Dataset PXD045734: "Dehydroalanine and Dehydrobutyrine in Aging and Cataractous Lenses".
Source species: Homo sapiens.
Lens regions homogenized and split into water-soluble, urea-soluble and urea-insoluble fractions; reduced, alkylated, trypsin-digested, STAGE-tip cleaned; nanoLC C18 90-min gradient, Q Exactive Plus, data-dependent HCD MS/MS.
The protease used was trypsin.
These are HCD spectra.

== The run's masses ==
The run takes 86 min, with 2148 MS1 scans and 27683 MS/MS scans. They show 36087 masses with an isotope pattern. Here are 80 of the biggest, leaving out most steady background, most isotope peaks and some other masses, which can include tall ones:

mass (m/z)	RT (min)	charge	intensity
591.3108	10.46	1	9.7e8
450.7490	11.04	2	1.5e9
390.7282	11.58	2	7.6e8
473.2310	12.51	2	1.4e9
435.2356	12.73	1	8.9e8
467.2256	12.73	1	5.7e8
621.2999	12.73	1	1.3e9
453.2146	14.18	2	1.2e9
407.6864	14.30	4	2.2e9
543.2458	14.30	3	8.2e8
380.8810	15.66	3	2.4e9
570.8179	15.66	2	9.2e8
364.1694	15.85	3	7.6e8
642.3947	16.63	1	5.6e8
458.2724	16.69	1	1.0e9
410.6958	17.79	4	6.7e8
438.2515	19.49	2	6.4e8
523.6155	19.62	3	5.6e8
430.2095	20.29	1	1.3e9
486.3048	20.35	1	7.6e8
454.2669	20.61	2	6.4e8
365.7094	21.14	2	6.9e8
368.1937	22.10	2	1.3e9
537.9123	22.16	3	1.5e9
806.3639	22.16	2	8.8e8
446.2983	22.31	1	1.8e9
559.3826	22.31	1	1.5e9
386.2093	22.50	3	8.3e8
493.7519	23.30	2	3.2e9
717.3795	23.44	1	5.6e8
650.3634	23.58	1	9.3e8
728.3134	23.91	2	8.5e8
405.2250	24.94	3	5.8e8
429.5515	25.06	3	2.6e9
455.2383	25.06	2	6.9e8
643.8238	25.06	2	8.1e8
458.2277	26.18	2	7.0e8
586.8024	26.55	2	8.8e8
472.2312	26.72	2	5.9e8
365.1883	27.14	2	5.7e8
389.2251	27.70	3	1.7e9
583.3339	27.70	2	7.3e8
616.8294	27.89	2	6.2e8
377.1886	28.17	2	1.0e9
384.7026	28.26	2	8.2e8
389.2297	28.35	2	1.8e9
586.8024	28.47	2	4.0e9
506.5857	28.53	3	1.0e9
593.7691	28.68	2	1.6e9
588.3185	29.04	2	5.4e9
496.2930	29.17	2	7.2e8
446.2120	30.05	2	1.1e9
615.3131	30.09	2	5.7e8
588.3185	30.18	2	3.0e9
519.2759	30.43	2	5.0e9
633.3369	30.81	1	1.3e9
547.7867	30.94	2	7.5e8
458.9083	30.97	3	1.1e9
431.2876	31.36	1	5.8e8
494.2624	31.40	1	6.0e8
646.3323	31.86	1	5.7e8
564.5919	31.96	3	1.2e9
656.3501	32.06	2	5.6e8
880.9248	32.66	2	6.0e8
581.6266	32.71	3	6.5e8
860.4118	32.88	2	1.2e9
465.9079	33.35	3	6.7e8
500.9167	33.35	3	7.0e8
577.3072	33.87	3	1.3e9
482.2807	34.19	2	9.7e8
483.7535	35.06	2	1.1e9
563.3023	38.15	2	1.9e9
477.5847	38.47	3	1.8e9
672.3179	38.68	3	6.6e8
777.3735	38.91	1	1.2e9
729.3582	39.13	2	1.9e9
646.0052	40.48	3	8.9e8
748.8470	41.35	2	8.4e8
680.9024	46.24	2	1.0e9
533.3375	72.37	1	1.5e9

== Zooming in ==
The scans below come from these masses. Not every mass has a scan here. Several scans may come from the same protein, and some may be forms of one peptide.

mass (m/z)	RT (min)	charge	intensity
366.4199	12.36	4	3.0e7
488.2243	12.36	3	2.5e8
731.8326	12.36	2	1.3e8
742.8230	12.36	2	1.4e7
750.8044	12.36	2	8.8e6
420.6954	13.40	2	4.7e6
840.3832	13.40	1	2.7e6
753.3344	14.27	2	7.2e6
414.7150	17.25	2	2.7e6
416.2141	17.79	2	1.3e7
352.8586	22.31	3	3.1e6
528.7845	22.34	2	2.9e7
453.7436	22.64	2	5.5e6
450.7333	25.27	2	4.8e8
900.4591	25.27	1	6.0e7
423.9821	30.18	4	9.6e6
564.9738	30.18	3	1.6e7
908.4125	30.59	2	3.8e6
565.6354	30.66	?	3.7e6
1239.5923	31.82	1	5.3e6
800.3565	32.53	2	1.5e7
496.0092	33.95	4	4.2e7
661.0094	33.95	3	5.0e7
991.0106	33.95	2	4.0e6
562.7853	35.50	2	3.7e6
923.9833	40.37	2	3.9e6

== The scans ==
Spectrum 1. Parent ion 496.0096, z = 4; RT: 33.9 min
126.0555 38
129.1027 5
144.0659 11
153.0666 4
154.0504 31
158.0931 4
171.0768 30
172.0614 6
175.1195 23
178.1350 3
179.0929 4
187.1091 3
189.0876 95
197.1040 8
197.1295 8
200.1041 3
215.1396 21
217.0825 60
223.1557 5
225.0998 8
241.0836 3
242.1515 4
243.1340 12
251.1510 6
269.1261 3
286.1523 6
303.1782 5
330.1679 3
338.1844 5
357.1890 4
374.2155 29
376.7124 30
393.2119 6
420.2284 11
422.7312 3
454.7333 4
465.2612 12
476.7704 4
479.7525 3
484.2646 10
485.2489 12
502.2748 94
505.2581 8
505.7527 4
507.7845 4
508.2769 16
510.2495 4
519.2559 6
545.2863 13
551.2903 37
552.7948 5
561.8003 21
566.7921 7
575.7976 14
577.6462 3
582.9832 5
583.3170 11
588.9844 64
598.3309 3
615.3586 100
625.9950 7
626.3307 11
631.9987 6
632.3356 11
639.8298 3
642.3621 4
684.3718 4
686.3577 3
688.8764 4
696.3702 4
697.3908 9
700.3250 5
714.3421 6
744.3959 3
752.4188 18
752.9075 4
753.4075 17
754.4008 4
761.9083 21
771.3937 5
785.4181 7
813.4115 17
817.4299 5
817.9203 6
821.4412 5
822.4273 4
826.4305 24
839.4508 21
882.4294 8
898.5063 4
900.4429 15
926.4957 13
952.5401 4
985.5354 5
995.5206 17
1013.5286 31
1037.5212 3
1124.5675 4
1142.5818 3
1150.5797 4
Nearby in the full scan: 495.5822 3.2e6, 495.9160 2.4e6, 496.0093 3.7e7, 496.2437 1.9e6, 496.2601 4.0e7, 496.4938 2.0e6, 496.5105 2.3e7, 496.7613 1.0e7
Best candidate: SQ(deam)LEEGREVLSHLQAQR - confident
Protein: Filensin (BFSP1, Q12934)
Peak identities:
* 158.0931 = y1-NH3
* 175.1195 = y1
* 189.0876 = a2
* 197.1040 = int. SH-CO
* 200.1041 = int. QA
* 215.1396 = int. Q(deam)L-CO
* 217.0825 = b2
* 223.1557 = int. HL-CO
* 225.0998 = int. SH
* 242.1515 = int. LQ
* 243.1340 = int. Q(deam)L
* 251.1510 = int. HL
* 286.1523 = y2-NH3
* 303.1782 = y2
* 330.1679 = b3
* 338.1844 = int. LSH
* 357.1890 = y3-NH3
* 374.2155 = y3
* 376.7124 = y6²⁺
* 420.2284 = y7²⁺
* 465.2612 = y12³⁺
* 476.7704 = y8²⁺
* 484.2646 = y4-H2O
* 485.2489 = y4-NH3
* 502.2748 = y4
* 508.2769 = y13³⁺
* 551.2903 = y14³⁺
* 588.9844 = y15³⁺
* 598.3309 = y5-NH3
* 615.3586 = y5
* 631.9987 = y16³⁺
* 632.3356 = y16³⁺ 13C
* 688.8764 = y12-NH3²⁺
* 697.3908 = y12²⁺
* 752.4188 = y6
* 752.9075 = y13-H2O²⁺
* 761.9083 = y13²⁺
* 817.4299 = y14-H2O²⁺
* 817.9203 = y14-NH3²⁺
* 821.4412 = y7-H2O
* 822.4273 = y7-NH3
* 826.4305 = y14²⁺
* 839.4508 = y7
* 952.5401 = y8
* 1124.5675 = b10-H2O
* 1142.5818 = b10

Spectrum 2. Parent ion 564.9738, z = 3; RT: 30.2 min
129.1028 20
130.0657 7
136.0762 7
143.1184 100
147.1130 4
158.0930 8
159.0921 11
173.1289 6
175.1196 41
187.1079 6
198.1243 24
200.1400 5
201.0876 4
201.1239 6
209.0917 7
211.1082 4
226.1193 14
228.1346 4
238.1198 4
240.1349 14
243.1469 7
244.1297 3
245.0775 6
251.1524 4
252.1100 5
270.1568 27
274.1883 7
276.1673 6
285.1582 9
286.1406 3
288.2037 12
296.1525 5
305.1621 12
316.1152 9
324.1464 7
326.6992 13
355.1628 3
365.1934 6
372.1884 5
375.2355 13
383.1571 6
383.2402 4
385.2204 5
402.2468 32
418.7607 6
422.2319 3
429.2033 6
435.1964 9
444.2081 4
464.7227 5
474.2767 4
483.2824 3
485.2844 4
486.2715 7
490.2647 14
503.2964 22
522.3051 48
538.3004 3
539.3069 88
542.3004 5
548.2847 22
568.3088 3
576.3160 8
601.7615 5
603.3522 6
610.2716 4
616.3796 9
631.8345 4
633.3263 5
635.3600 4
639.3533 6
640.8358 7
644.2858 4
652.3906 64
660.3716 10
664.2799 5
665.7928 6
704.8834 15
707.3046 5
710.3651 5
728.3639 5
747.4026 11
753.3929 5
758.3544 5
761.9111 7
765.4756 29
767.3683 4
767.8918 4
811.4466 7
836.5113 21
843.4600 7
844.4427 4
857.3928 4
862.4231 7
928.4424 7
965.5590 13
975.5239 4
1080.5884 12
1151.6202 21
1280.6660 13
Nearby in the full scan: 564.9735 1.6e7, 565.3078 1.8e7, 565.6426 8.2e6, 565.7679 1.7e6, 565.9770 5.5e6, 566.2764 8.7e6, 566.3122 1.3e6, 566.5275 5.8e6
Best candidate: (cam)-LNKEADEALLHNLR - fairly confident
Protein: Filensin (BFSP1, Q12934)
Peak identities:
* 143.1184 = a1
* 158.0930 = y1-NH3
* 175.1196 = y1
* 198.1243 = b3-H2O²⁺
* 200.1400 = int. NL-CO
* 201.0876 = int. EA
* 228.1346 = int. NL
* 243.1469 = int. NK
* 245.0775 = int. DE
* 251.1524 = int. LH
* 252.1100 = int. HN
* 270.1568 = y4²⁺
* 285.1582 = b2
* 288.2037 = y2
* 316.1152 = int. EAD
* 326.6992 = y5²⁺
* 365.1934 = int. LHN
* 372.1884 = int. NKE
* 383.2402 = y6²⁺
* 385.2204 = y3-NH3
* 402.2468 = y3
* 418.7607 = y7²⁺
* 429.2033 = b7²⁺
* 444.2081 = int. KEAD
* 464.7227 = b8²⁺
* 474.2767 = y8-H2O²⁺
* 483.2824 = y8²⁺
* 539.3069 = y4
* 542.3004 = b4
* 576.3160 = y10²⁺
* 631.8345 = y11-H2O²⁺
* 635.3600 = y5-NH3
* 640.8358 = y11²⁺
* 652.3906 = y5
* 704.8834 = y12²⁺
* 728.3639 = b6
* 753.3929 = y13-NH3²⁺
* 761.9111 = y13²⁺
* 765.4756 = y6
* 836.5113 = y7
* 928.4424 = b8
* 965.5590 = y8
* 1080.5884 = y9
* 1151.6202 = y10
* 1280.6660 = y11

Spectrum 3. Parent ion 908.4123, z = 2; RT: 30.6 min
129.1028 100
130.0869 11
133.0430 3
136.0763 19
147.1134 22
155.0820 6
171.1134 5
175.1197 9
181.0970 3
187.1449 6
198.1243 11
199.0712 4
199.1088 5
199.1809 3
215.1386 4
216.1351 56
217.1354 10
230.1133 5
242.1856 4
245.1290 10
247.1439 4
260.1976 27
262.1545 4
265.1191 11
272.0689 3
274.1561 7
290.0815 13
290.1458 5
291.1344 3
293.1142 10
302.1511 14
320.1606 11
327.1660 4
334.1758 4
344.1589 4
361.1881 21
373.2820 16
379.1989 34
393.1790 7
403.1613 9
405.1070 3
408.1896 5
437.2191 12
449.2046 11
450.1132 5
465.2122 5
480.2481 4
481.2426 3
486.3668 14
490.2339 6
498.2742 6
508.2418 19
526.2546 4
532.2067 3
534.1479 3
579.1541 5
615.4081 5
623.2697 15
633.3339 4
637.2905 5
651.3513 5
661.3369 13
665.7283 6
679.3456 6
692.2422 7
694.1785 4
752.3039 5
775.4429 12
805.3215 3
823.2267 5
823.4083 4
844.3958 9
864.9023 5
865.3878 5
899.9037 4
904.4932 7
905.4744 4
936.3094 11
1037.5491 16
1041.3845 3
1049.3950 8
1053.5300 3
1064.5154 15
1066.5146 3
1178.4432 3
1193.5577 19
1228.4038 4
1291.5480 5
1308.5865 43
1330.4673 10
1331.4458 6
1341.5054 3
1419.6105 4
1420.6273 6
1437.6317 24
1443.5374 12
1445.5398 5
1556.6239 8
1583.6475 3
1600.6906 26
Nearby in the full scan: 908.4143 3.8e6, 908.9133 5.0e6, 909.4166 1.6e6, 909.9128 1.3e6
Best candidate: SKYEN(deam)EC(cam)EC(cam)Q(deam)LLLK - confident
Protein: Filensin (BFSP1, Q12934)
Peak identities:
* 129.1028 = y1-H2O
* 130.0869 = y1-NH3
* 133.0430 = immonium C(cam)
* 136.0763 = immonium Y
* 147.1134 = y1
* 198.1243 = b2-H2O
* 199.1088 = b2-NH3
* 216.1351 = b2
* 242.1856 = y2-H2O
* 260.1976 = y2
* 265.1191 = int. YE-CO
* 272.0689 = int. EC(cam)-H2O
* 290.0815 = int. EC(cam)
* 293.1142 = int. YE
* 361.1881 = b3-H2O
* 373.2820 = y3
* 379.1989 = b3
* 405.1070 = int. N(deam)EC(cam)
* 450.1132 = int. C(cam)EC(cam)
* 480.2481 = a4
* 486.3668 = y4
* 490.2339 = b4-H2O
* 508.2418 = b4
* 532.2067 = int. EC(cam)Q(deam)L
* 534.1479 = int. EN(deam)EC(cam)
* 579.1541 = int. EC(cam)EC(cam)
* 615.4081 = y5
* 623.2697 = b5
* 665.7283 = b10²⁺
* 775.4429 = y6
* 864.9023 = y13²⁺
* 899.9037 = prec-NH3²⁺
* 1041.3845 = b8
* 1064.5154 = y8
* 1193.5577 = y9
* 1291.5480 = y10-NH3
* 1308.5865 = y10
* 1330.4673 = b10
* 1419.6105 = y11-H2O
* 1437.6317 = y11
* 1443.5374 = b11
* 1556.6239 = b12
* 1600.6906 = y12

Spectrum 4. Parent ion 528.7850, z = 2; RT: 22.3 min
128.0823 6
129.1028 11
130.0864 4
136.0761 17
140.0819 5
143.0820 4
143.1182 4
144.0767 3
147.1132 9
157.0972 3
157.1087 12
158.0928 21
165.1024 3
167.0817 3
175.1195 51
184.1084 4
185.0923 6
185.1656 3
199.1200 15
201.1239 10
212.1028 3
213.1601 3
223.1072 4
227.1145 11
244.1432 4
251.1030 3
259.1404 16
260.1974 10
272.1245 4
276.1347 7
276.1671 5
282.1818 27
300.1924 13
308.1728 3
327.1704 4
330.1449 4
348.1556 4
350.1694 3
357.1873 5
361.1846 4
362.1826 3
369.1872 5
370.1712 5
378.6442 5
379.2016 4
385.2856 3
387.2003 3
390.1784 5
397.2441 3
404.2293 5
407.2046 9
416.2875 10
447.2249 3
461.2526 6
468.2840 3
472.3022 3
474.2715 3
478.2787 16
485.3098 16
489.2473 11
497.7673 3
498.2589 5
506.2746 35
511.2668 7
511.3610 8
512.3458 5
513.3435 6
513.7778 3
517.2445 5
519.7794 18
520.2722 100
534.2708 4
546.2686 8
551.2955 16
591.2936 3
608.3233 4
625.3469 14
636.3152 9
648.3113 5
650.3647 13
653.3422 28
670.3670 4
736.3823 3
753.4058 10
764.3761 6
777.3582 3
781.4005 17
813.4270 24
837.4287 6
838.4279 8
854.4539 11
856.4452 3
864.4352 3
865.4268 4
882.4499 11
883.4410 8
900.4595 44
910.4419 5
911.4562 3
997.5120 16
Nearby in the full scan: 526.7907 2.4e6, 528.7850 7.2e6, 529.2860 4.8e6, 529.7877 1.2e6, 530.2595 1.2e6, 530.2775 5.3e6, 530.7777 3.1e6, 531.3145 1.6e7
Best candidate: RSYVFQTR - confident
Protein: Filensin (BFSP1, Q12934)
Peak identities:
* 136.0761 = immonium Y
* 157.1087 = y1-H2O
* 158.0928 = y1-NH3
* 175.1195 = y1
* 223.1072 = int. SY-CO
* 227.1145 = b2-NH3
* 244.1432 = b2
* 251.1030 = int. SY
* 259.1404 = y2-NH3
* 276.1347 = int. FQ
* 276.1671 = y2
* 350.1694 = int. SYV
* 387.2003 = y3-NH3
* 390.1784 = b3-NH3
* 404.2293 = y3
* 407.2046 = b3
* 478.2787 = a4
* 489.2473 = b4-NH3
* 506.2746 = b4
* 519.7794 = prec-H2O²⁺
* 520.2722 = prec-NH3²⁺
* 534.2708 = y4-NH3
* 551.2955 = y4
* 625.3469 = a5
* 636.3152 = b5-NH3
* 650.3647 = y5
* 653.3422 = b5
* 753.4058 = a6
* 764.3761 = b6-NH3
* 781.4005 = b6
* 813.4270 = y6
* 854.4539 = a7
* 864.4352 = b7-H2O
* 865.4268 = b7-NH3
* 882.4499 = b7
* 883.4410 = y7-NH3
* 900.4595 = y7

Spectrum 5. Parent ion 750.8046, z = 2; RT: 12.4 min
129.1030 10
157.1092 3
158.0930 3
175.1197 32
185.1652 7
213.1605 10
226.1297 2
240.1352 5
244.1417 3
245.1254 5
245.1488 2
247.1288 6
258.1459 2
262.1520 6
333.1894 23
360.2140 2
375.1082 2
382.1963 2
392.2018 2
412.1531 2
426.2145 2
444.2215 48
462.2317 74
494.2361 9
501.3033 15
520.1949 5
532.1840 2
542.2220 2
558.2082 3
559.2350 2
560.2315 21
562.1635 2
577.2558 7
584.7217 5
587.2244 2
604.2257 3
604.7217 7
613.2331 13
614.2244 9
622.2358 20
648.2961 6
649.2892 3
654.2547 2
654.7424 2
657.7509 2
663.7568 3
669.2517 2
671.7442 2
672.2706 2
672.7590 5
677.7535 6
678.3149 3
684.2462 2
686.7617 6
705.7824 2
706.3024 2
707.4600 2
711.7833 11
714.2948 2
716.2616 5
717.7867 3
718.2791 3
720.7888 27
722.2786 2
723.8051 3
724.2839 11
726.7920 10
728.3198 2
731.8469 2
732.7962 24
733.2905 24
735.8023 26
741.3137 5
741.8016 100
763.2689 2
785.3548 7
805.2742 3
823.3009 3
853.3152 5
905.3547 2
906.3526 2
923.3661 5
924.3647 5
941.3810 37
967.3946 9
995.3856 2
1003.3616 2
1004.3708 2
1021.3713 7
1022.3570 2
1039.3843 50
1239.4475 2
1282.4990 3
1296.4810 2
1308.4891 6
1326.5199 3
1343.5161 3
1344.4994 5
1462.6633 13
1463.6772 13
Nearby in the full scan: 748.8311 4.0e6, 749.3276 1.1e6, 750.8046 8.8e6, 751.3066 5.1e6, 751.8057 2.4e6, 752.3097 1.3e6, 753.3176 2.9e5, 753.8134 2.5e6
Best candidate: KEQYEHADEASR with a calcium ion in place of two protons (+37.947 Da); the site is not settled - fairly confident
Protein: Filensin (BFSP1, Q12934)
Peak identities:
* 157.1092 = y1-H2O
* 158.0930 = y1-NH3
* 175.1197 = y1
* 240.1352 = b2-H2O
* 244.1417 = y2-H2O
* 245.1254 = y2-NH3
* 258.1459 = b2
* 262.1520 = y2
* 333.1894 = y3
* 444.2215 = y4-H2O
* 462.2317 = y4
* 520.1949 = b8²⁺
* 558.2082 = y9²⁺
* 560.2315 = y5-NH3
* 577.2558 = y5
* 584.7217 = b9²⁺
* 613.2331 = y10-H2O²⁺
* 622.2358 = y10²⁺
* 648.2961 = y6
* 654.7424 = b11-H2O²⁺
* 663.7568 = b11²⁺
* 677.7535 = y11-H2O²⁺
* 686.7617 = y11²⁺
* 716.2616 = b5
* 741.8016 = prec-H2O²⁺
* 785.3548 = y7
* 853.3152 = b6
* 906.3526 = b7-H2O
* 924.3647 = b7
* 1021.3713 = b8-H2O
* 1022.3570 = b8-NH3
* 1039.3843 = b8
* 1239.4475 = b10
* 1308.4891 = b11-H2O

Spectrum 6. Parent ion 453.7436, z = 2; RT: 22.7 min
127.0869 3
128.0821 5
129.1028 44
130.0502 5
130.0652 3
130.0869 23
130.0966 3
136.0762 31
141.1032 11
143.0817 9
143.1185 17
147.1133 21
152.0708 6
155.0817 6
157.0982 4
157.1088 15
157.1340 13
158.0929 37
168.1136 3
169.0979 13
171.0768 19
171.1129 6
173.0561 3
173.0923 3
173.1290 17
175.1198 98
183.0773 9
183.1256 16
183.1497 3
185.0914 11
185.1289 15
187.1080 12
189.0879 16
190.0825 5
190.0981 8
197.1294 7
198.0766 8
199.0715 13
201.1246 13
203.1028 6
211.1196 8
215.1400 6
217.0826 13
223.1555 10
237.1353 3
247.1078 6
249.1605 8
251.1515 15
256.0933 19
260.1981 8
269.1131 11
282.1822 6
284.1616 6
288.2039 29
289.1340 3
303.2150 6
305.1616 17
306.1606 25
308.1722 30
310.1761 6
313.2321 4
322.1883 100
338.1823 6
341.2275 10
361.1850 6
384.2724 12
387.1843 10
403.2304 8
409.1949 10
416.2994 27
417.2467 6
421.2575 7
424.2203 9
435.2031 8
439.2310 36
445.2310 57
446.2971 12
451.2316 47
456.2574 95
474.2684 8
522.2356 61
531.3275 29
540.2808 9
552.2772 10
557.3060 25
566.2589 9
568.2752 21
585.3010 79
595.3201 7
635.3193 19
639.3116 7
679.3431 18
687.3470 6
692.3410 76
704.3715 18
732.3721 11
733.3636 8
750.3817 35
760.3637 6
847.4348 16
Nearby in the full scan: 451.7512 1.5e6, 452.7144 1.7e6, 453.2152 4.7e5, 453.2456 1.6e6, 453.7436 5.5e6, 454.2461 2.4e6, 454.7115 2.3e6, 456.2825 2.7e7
Best candidate: RALDEFR - confident
Protein: Filensin (BFSP1, Q12934)
Peak identities:
* 157.1088 = y1-H2O
* 158.0929 = y1-NH3
* 175.1198 = y1
* 211.1196 = b2-NH3
* 305.1616 = y2-NH3
* 313.2321 = a3
* 322.1883 = y2
* 341.2275 = b3
* 439.2310 = b4-NH3
* 445.2310 = prec-NH3²⁺
* 451.2316 = y3
* 456.2574 = b4
* 557.3060 = a5
* 566.2589 = y4
* 568.2752 = b5-NH3
* 585.3010 = b5
* 679.3431 = y5
* 704.3715 = a6
* 732.3721 = b6
* 750.3817 = y6

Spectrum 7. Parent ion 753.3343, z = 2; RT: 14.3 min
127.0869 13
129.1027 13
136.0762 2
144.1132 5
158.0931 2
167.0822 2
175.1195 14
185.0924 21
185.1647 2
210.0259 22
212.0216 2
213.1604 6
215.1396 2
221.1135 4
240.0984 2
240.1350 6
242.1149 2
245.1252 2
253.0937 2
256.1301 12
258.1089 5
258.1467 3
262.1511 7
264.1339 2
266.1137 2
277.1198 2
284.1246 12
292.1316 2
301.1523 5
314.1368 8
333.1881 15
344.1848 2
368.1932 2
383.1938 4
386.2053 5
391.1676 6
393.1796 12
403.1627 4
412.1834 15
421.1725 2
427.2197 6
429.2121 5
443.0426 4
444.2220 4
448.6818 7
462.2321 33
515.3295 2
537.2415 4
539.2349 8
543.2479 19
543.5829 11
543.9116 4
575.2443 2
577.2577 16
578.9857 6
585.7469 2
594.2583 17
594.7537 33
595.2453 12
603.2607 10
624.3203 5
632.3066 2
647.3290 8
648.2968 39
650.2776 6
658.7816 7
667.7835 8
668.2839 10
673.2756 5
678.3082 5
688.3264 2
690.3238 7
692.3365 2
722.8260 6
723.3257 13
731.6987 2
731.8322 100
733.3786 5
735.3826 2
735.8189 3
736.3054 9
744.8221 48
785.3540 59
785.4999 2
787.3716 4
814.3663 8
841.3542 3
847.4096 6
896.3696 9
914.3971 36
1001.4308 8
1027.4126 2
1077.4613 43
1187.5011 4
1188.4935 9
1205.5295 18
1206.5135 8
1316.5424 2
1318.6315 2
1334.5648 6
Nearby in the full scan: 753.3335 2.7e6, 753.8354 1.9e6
Relative to scan 5, this peptide measures about 5.06 Da heavier. Recurring here: scan 5's y1, y2, y3, y4, y5, y6 and y7.
Best candidate: (carb)-KEQYEHADEASR - leaning / K(carb)EQYEHADEASR - doubtful
Same sequence; the site is what is uncertain.
Protein: Filensin (BFSP1, Q12934)
Peak identities (top candidate):
* 136.0762 = immonium Y
* 144.1132 = a1
* 158.0931 = y1-NH3
* 175.1195 = y1
* 240.0984 = int. EQ-H2O
* 245.1252 = y2-NH3
* 258.1089 = int. EQ
* 262.1511 = y2
* 264.1339 = int. QY-CO
* 284.1246 = b2-NH3
* 292.1316 = int. QY
* 301.1523 = b2
* 333.1881 = y3
* 393.1796 = y7²⁺
* 403.1627 = int. EQY-H2O
* 412.1834 = b3-NH3
* 421.1725 = int. EQY
* 429.2121 = b3
* 444.2220 = y4-H2O
* 462.2321 = y4
* 539.2349 = y9²⁺
* 575.2443 = b4-NH3
* 577.2577 = y5
* 594.2583 = y10-H2O²⁺
* 594.7537 = y10-NH3²⁺
* 603.2607 = y10²⁺
* 648.2968 = y6
* 658.7816 = y11-H2O²⁺
* 667.7835 = y11²⁺
* 668.2839 = y11²⁺ 13C
* 744.8221 = prec-NH3²⁺
* 785.3540 = y7
* 841.3542 = b6-NH3
* 914.3971 = y8
* 1027.4126 = b8-NH3
* 1077.4613 = y9
* 1187.5011 = y10-H2O
* 1188.4935 = y10-NH3
* 1205.5295 = y10
* 1316.5424 = y11-H2O
* 1334.5648 = y11

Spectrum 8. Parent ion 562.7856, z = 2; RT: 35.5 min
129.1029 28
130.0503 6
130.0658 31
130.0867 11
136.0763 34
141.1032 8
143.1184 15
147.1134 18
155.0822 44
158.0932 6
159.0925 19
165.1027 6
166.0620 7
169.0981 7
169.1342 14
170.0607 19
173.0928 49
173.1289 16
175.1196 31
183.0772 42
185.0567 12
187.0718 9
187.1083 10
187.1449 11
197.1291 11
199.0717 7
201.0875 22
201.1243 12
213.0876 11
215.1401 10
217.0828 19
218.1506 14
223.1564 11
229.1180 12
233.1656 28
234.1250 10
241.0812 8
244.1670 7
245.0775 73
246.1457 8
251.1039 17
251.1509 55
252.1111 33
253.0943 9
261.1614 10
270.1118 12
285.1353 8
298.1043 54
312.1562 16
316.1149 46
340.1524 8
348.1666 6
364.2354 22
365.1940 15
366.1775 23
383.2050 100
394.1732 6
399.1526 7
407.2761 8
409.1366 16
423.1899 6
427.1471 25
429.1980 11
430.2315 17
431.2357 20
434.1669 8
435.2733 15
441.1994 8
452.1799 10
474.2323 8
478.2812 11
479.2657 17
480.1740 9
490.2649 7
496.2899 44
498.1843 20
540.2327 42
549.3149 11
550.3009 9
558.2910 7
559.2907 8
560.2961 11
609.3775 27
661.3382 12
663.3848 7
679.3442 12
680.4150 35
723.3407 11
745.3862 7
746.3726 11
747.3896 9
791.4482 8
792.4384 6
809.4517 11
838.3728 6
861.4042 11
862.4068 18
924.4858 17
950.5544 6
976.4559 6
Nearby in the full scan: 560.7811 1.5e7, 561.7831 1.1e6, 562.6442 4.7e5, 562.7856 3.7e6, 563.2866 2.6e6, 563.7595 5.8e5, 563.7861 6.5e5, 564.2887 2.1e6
Best candidate: EADEALLHNL - confident
Protein: Filensin (BFSP1, Q12934)
Peak identities:
* 173.0928 = a2
* 183.0772 = b2-H2O
* 201.0875 = b2
* 229.1180 = y2-NH3
* 246.1457 = y2
* 298.1043 = b3-H2O
* 316.1149 = b3
* 364.2354 = int. LLH
* 365.1940 = y3-H2O
* 366.1775 = y3-NH3
* 383.2050 = y3
* 427.1471 = b4-H2O
* 429.1980 = int. DEAL
* 435.2733 = int. ALLH
* 478.2812 = y4-H2O
* 479.2657 = y4-NH3
* 496.2899 = y4
* 498.1843 = b5-H2O
* 609.3775 = y5
* 663.3848 = y6-NH3
* 680.4150 = y6
* 791.4482 = y7-H2O
* 809.4517 = y7
* 924.4858 = y8

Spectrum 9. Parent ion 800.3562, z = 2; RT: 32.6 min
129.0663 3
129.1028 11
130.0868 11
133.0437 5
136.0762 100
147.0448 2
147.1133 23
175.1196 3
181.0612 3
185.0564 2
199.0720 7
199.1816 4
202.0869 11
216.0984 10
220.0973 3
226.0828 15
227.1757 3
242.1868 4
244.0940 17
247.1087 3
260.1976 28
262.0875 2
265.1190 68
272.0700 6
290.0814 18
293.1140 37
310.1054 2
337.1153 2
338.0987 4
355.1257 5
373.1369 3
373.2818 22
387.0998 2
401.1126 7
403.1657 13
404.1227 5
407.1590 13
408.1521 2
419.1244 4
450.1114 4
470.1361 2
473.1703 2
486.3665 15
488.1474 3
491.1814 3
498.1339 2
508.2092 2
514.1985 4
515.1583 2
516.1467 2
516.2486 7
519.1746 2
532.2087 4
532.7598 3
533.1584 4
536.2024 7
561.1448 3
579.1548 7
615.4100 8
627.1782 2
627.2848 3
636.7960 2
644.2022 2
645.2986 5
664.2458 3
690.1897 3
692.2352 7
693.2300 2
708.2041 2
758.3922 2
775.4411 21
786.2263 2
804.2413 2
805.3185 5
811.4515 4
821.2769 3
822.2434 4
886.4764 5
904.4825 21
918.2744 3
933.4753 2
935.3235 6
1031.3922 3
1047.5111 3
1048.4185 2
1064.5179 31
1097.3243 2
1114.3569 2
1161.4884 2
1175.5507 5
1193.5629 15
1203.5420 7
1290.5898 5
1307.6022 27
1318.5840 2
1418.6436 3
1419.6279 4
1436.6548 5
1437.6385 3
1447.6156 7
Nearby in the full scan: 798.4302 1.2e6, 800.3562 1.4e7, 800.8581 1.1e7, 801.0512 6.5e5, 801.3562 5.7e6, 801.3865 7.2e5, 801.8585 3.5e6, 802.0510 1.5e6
Relative to scan 3, the neutral mass is about 216.11 Da lighter. Shared peaks include that scan's y1, y2, y3, y4, y5, y6, y8 and y9. Shifted by that mass: that scan's b5 to 407.1590 (b3 here), b10 to 1114.3569 (b8 here).
Best candidate: YENEC(cam)EC(cam)Q(deam)LLLK - confident
Protein: Filensin (BFSP1, Q12934)
Peak identities:
* 129.1028 = y1-H2O
* 130.0868 = y1-NH3
* 133.0437 = immonium C(cam)
* 136.0762 = immonium Y
* 147.1133 = y1
* 199.1816 = int. LL-CO
* 216.0984 = int. EN-CO
* 226.0828 = int. EN-H2O
* 227.1757 = int. LL
* 242.1868 = y2-H2O
* 244.0940 = int. EN
* 260.1976 = y2
* 262.0875 = int. EC(cam)-CO
* 265.1190 = a2
* 272.0700 = int. EC(cam)-H2O
* 290.0814 = int. EC(cam)
* 293.1140 = b2
* 355.1257 = int. ENE-H2O
* 373.1369 = int. ENE
* 373.2818 = y3
* 401.1126 = int. EC(cam)E-H2O
* 403.1657 = int. C(cam)Q(deam)L
* 404.1227 = int. NEC(cam)
* 407.1590 = b3
* 419.1244 = int. EC(cam)E
* 450.1114 = int. C(cam)EC(cam)
* 486.3665 = y4
* 508.2092 = a4
* 516.2486 = int. C(cam)Q(deam)LL
* 519.1746 = b4-NH3
* 532.2087 = int. EC(cam)Q(deam)L
* 532.7598 = y8²⁺
* 536.2024 = b4
* 579.1548 = int. EC(cam)EC(cam)
* 615.4100 = y5
* 645.2986 = y10-H2O²⁺
* 775.4411 = y6
* 886.4764 = y7-H2O
* 904.4825 = y7
* 1064.5179 = y8
* 1097.3243 = b8-NH3
* 1114.3569 = b8
* 1175.5507 = y9-H2O
* 1193.5629 = y9
* 1290.5898 = y10-NH3
* 1307.6022 = y10
* 1418.6436 = y11-H2O
* 1419.6279 = y11-NH3
* 1436.6548 = y11

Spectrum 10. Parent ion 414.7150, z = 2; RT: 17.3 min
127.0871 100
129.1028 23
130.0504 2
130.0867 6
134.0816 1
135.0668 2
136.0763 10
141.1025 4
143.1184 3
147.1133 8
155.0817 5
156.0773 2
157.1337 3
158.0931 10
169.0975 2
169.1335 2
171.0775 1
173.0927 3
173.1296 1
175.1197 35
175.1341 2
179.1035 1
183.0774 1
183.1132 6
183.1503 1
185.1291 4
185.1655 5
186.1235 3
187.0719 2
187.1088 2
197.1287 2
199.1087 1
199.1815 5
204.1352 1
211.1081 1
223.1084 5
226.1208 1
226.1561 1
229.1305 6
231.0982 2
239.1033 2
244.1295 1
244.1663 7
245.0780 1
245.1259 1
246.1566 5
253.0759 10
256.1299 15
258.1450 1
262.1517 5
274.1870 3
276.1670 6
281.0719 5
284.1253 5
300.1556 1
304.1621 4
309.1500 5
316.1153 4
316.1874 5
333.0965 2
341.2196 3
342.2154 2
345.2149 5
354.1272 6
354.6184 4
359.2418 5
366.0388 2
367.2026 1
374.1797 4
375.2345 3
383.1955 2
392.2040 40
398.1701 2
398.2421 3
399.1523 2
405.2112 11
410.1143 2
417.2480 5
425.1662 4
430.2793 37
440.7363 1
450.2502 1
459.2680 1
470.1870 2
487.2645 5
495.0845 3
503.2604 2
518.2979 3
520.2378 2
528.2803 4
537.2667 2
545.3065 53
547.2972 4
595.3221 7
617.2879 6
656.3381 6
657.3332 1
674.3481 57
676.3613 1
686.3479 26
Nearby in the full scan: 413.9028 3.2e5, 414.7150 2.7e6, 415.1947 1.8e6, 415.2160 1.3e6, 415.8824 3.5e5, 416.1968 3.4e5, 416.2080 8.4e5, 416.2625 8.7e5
Best candidate: GPEDALAR - confident
Protein: Filensin (BFSP1, Q12934)
Peak identities:
* 127.0871 = a2
* 155.0817 = b2
* 157.1337 = int. AL-CO
* 158.0931 = y1-NH3
* 175.1197 = y1
* 185.1291 = int. AL
* 187.0719 = int. DA
* 229.1305 = y2-NH3
* 245.0780 = int. ED
* 246.1566 = y2
* 256.1299 = a3
* 284.1253 = b3
* 300.1556 = int. DAL
* 316.1153 = int. EDA
* 342.2154 = y3-NH3
* 359.2418 = y3
* 399.1523 = b4
* 430.2793 = y4
* 470.1870 = b5
* 528.2803 = y5-NH3
* 545.3065 = y5
* 656.3381 = y6-H2O
* 674.3481 = y6

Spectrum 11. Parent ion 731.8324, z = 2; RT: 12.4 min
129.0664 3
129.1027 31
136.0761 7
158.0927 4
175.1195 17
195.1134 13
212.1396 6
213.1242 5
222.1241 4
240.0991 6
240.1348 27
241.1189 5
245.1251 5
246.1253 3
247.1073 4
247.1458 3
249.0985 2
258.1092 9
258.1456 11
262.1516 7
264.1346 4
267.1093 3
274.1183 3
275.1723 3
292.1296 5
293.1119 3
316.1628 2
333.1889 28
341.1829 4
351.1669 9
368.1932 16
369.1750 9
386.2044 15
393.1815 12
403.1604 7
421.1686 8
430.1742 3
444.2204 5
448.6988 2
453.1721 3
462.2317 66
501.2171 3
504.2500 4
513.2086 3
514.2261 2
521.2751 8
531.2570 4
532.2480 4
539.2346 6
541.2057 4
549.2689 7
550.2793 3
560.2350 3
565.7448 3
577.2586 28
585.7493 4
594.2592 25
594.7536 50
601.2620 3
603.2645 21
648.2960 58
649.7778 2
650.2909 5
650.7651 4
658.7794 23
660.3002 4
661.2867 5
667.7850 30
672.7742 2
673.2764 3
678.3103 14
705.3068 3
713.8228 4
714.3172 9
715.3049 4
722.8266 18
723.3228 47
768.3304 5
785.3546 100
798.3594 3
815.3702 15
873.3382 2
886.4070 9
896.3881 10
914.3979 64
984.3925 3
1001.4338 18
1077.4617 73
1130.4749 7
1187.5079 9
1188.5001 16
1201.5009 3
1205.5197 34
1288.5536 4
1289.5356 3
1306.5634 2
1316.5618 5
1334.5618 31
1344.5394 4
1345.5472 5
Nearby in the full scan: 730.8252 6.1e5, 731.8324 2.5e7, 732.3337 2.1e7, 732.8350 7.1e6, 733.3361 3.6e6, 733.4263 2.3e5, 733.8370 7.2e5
Compared with scan 5, this peptide measures about 37.94 Da lighter. The peaks in common include scan 5's b2, y1, y2, y3, y4, y5, y6 and y7. Shifted by that mass, divided by the ion's charge: scan 5's b5 to 678.3103, b6 to 815.3702, b7 to 886.4070, b8 to 1001.4338, b8²⁺ to 501.2171.
Best candidate: KEQYEHADEASR - confident
Protein: Filensin (BFSP1, Q12934)
Peak identities:
* 136.0761 = immonium Y
* 158.0927 = y1-NH3
* 175.1195 = y1
* 240.0991 = int. EQ-H2O
* 240.1348 = b2-H2O
* 241.1189 = b2-NH3
* 245.1251 = y2-NH3
* 249.0985 = int. EH-H2O
* 258.1092 = int. EQ
* 258.1456 = b2
* 262.1516 = y2
* 264.1346 = int. QY-CO
* 267.1093 = int. EH
* 292.1296 = int. QY
* 293.1119 = int. YE
* 316.1628 = y3-NH3
* 333.1889 = y3
* 368.1932 = b3-H2O
* 369.1750 = b3-NH3
* 386.2044 = b3
* 393.1815 = y7²⁺
* 430.1742 = int. YEH
* 444.2204 = y4-H2O
* 448.6988 = y8-H2O²⁺
* 453.1721 = int. EHAD
* 462.2317 = y4
* 501.2171 = b8²⁺
* 521.2751 = a4
* 531.2570 = b4-H2O
* 539.2346 = y9²⁺
* 549.2689 = b4
* 560.2350 = y5-NH3
* 565.7448 = b9²⁺
* 577.2586 = y5
* 594.2592 = y10-H2O²⁺
* 594.7536 = y10-NH3²⁺
* 601.2620 = b10²⁺
* 603.2645 = y10²⁺
* 648.2960 = y6
* 658.7794 = y11-H2O²⁺
* 660.3002 = b5-H2O
* 661.2867 = b5-NH3
* 667.7850 = y11²⁺
* 678.3103 = b5
* 722.8266 = prec-H2O²⁺
* 723.3228 = prec-NH3²⁺
* 768.3304 = y7-NH3
* 785.3546 = y7
* 815.3702 = b6
* 886.4070 = b7
* 896.3881 = y8-H2O
* 914.3979 = y8
* 1001.4338 = b8
* 1077.4617 = y9
* 1130.4749 = b9
* 1187.5079 = y10-H2O
* 1188.5001 = y10-NH3
* 1205.5197 = y10
* 1288.5536 = b11
* 1316.5618 = y11-H2O
* 1334.5618 = y11

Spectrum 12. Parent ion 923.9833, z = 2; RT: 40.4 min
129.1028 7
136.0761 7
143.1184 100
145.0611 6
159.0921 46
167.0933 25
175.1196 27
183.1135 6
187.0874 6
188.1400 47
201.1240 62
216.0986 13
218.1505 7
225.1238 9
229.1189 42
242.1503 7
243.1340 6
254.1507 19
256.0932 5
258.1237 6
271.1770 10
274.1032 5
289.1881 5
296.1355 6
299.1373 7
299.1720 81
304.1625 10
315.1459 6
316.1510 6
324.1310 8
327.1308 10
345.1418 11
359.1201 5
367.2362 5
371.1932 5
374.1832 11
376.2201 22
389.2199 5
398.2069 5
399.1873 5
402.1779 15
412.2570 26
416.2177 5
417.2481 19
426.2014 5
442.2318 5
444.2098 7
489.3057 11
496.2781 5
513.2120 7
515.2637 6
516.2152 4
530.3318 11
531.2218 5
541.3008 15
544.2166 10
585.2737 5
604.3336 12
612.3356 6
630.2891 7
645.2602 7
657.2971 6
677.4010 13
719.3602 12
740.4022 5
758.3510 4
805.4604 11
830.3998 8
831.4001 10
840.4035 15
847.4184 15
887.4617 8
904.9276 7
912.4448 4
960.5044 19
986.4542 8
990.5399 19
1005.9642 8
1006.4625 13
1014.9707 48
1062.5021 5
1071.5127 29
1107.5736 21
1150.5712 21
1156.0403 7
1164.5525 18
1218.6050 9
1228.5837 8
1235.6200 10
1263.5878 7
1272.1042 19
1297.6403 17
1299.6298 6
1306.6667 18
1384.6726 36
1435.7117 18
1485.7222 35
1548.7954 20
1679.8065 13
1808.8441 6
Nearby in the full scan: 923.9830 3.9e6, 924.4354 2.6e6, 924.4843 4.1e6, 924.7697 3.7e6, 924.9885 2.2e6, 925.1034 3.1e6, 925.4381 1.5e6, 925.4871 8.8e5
Best candidate: (cam)-LQLEAQFLQDDISAAK - leaning
Protein: Filensin (BFSP1, Q12934), if the peptide is right
Peak identities:
* 129.1028 = y1-H2O
* 143.1184 = a1
* 201.1240 = y2-NH3
* 218.1505 = y2
* 271.1770 = a2
* 289.1881 = y3
* 299.1720 = b2
* 316.1510 = int. DIS
* 359.1201 = int. QDD
* 371.1932 = int. QLE
* 376.2201 = y4
* 389.2199 = int. QFL
* 412.2570 = b3
* 442.2318 = int. QLEA
* 489.3057 = y5
* 541.3008 = b4
* 604.3336 = y6
* 612.3356 = b5
* 719.3602 = y7
* 740.4022 = b6
* 830.3998 = y8-NH3
* 847.4184 = y8
* 887.4617 = b7
* 960.5044 = y9
* 1107.5736 = y10
* 1218.6050 = y11-NH3
* 1235.6200 = y11
* 1306.6667 = y12
* 1435.7117 = y13
* 1548.7954 = y14

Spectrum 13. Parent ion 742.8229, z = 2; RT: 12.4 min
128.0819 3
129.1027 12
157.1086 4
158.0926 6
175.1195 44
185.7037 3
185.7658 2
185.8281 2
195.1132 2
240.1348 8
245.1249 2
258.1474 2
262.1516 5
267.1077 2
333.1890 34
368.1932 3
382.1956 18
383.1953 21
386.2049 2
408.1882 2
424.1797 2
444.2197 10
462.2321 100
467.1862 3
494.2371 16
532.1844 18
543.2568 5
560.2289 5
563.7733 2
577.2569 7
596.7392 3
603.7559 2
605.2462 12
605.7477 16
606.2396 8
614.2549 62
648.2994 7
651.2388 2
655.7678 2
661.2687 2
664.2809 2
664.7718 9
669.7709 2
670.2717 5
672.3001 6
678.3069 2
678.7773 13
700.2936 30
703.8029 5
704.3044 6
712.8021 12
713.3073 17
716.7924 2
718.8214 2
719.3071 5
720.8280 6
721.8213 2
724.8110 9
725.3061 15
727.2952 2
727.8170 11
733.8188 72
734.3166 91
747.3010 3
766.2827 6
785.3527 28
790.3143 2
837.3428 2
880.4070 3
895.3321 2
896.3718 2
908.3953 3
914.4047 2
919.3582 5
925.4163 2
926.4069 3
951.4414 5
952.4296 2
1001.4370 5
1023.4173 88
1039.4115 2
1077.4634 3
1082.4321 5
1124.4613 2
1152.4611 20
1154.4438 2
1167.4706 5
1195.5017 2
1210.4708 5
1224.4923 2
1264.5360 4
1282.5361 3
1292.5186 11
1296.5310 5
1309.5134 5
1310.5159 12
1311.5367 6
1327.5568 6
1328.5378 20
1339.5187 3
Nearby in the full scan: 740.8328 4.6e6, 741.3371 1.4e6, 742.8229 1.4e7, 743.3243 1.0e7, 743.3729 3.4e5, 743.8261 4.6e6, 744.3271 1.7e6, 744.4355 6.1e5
Best candidate: unidentified

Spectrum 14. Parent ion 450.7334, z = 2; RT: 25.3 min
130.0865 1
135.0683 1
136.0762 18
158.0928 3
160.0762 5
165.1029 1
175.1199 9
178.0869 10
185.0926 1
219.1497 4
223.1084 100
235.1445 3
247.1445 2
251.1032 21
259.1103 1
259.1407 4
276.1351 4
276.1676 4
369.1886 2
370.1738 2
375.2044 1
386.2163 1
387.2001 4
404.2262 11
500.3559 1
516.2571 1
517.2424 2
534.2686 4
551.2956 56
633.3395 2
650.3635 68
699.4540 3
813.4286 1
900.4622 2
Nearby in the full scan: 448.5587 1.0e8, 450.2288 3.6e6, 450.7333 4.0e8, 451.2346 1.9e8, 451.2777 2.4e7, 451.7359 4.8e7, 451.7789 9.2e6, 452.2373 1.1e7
Compared with scan 4, this peptide measures about 156.10 Da lighter. Recurring here: scan 4's y1, y2, y3, y4, y5 and y6. Moved by the same mass: that scan's b3 to 251.1032 (b2 here).
Best candidate: SYVFQTR - confident
Protein: Filensin (BFSP1, Q12934)
Peak identities:
* 136.0762 = immonium Y
* 158.0928 = y1-NH3
* 175.1199 = y1
* 219.1497 = int. VF-CO
* 223.1084 = a2
* 247.1445 = int. VF
* 251.1032 = b2
* 259.1407 = y2-NH3
* 276.1351 = int. FQ
* 276.1676 = y2
* 375.2044 = int. VFQ
* 386.2163 = y3-H2O
* 387.2001 = y3-NH3
* 404.2262 = y3
* 534.2686 = y4-NH3
* 551.2956 = y4
* 633.3395 = y5-NH3
* 650.3635 = y5
* 813.4286 = y6
* 900.4622 = prec

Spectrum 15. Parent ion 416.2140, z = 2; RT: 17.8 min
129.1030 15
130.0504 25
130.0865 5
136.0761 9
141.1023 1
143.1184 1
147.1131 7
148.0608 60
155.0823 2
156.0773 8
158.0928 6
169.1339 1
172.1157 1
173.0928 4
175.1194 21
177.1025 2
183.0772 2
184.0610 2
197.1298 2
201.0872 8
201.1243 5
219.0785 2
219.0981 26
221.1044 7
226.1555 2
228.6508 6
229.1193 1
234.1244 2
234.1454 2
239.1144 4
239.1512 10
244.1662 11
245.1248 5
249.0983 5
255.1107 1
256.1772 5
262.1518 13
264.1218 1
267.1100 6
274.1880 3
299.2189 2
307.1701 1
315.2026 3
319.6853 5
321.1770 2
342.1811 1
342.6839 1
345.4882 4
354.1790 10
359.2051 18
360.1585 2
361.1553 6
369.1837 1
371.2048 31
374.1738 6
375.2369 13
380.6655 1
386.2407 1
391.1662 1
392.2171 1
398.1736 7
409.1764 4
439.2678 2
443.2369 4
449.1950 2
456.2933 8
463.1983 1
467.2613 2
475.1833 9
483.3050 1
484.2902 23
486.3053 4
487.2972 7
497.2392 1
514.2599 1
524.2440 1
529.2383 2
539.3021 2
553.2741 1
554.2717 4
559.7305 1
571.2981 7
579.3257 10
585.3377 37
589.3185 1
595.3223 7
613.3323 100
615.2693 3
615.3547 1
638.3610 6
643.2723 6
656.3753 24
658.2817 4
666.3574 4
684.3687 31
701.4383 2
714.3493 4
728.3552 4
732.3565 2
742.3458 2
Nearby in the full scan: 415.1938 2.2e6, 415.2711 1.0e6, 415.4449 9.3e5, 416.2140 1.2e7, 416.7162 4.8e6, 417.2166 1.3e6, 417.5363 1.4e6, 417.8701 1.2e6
Best candidate: VRDLEAE - confident
Protein: Filensin (BFSP1, Q12934)
Peak identities:
* 130.0504 = y1-H2O
* 148.0608 = y1
* 201.0872 = y2-H2O
* 201.1243 = int. DL-CO
* 219.0981 = y2
* 229.1193 = int. DL
* 239.1512 = b2-NH3
* 256.1772 = b2
* 307.1701 = b5²⁺
* 354.1790 = b3-NH3
* 371.2048 = b3
* 456.2933 = a4
* 467.2613 = b4-NH3
* 484.2902 = b4
* 514.2599 = int. RDLE
* 585.3377 = a5
* 595.3223 = b5-H2O
* 613.3323 = b5
* 656.3753 = a6
* 666.3574 = b6-H2O
* 684.3687 = b6
* 714.3493 = y6-H2O
* 732.3565 = y6

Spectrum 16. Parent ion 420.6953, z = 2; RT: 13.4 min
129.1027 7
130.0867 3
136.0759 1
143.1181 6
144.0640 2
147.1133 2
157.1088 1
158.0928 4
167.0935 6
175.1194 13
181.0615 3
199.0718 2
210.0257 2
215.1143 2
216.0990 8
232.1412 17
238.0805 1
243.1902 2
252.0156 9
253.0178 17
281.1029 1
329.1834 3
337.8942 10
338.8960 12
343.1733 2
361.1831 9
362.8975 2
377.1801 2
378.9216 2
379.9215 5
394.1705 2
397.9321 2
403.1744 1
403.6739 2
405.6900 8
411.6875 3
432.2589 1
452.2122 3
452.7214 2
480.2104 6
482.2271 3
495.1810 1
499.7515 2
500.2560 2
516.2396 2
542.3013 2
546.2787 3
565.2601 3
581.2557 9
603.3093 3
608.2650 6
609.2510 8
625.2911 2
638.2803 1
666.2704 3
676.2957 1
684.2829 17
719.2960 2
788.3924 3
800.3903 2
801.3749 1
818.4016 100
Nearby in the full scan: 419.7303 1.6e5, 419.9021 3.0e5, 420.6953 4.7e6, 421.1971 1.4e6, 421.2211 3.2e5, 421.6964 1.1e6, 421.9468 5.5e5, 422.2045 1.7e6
Best candidate: SQLEEGR and a sodium ion in place of a proton (+21.982 Da), position not fixed by the fragments - fairly confident
Protein: Filensin (BFSP1, Q12934)
Peak identities:
* 157.1088 = y1-H2O
* 158.0928 = y1-NH3
* 175.1194 = y1
* 199.0718 = b2-NH3
* 215.1143 = y2-NH3
* 216.0990 = b2
* 232.1412 = y2
* 329.1834 = b3
* 343.1733 = y3-H2O
* 361.1831 = y3
* 377.1801 = y6²⁺
* 411.6875 = prec-H2O²⁺
* 452.2122 = a4
* 480.2104 = b4
* 495.1810 = y4-NH3
* 581.2557 = a5
* 608.2650 = y5-NH3
* 609.2510 = b5
* 625.2911 = y5
* 638.2803 = a6
* 666.2704 = b6

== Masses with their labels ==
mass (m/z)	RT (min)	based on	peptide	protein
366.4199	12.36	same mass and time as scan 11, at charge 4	KEQYEHADEASR	BFSP1
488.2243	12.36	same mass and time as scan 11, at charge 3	KEQYEHADEASR	BFSP1
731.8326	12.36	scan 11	KEQYEHADEASR	BFSP1
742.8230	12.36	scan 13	unknown	-
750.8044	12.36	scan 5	KEQYEHADEASR with a calcium ion in place of two protons (+37.947 Da); the site is not settled	BFSP1
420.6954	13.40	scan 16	SQLEEGR + a sodium ion in place of a proton (+21.982 Da) (site open)	BFSP1
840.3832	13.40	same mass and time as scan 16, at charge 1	SQLEEGR plus a sodium ion in place of a proton (+21.982 Da), site not determined	BFSP1
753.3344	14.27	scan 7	(carb)-KEQYEHADEASR (site uncertain)	BFSP1
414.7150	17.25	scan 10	GPEDALAR	BFSP1
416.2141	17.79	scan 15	VRDLEAE	BFSP1
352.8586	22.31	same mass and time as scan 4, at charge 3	RSYVFQTR	BFSP1
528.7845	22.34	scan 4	RSYVFQTR	BFSP1
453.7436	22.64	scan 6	RALDEFR	BFSP1
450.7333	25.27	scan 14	SYVFQTR	BFSP1
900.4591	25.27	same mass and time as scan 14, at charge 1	SYVFQTR	BFSP1
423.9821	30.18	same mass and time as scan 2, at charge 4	(cam)-LNKEADEALLHNLR	BFSP1
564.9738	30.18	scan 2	(cam)-LNKEADEALLHNLR	BFSP1
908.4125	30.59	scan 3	SKYEN(deam)EC(cam)EC(cam)Q(deam)LLLK	BFSP1
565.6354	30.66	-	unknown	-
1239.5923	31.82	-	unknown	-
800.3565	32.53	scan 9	YENEC(cam)EC(cam)Q(deam)LLLK	BFSP1
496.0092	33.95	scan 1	SQ(deam)LEEGREVLSHLQAQR	BFSP1
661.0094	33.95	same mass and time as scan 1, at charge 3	SQ(deam)LEEGREVLSHLQAQR	BFSP1
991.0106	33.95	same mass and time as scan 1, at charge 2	SQ(deam)LEEGREVLSHLQAQR	BFSP1
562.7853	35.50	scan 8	EADEALLHNL	BFSP1
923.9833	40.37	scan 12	(cam)-LQLEAQFLQDDISAAK (uncertain)	BFSP1, if the peptide is right

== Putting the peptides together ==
- Scans 1, 2, 3, 4, 5, 6, 7, 8, 9, 10, 11, 14, 15 and 16: 12 peptides of Filensin (BFSP1, Q12934). These scans cover residues 4-23, 83-90, 99-105, 118-138, 144-157 and 223-239 of its 665 residues. Scan 12 may belong here too.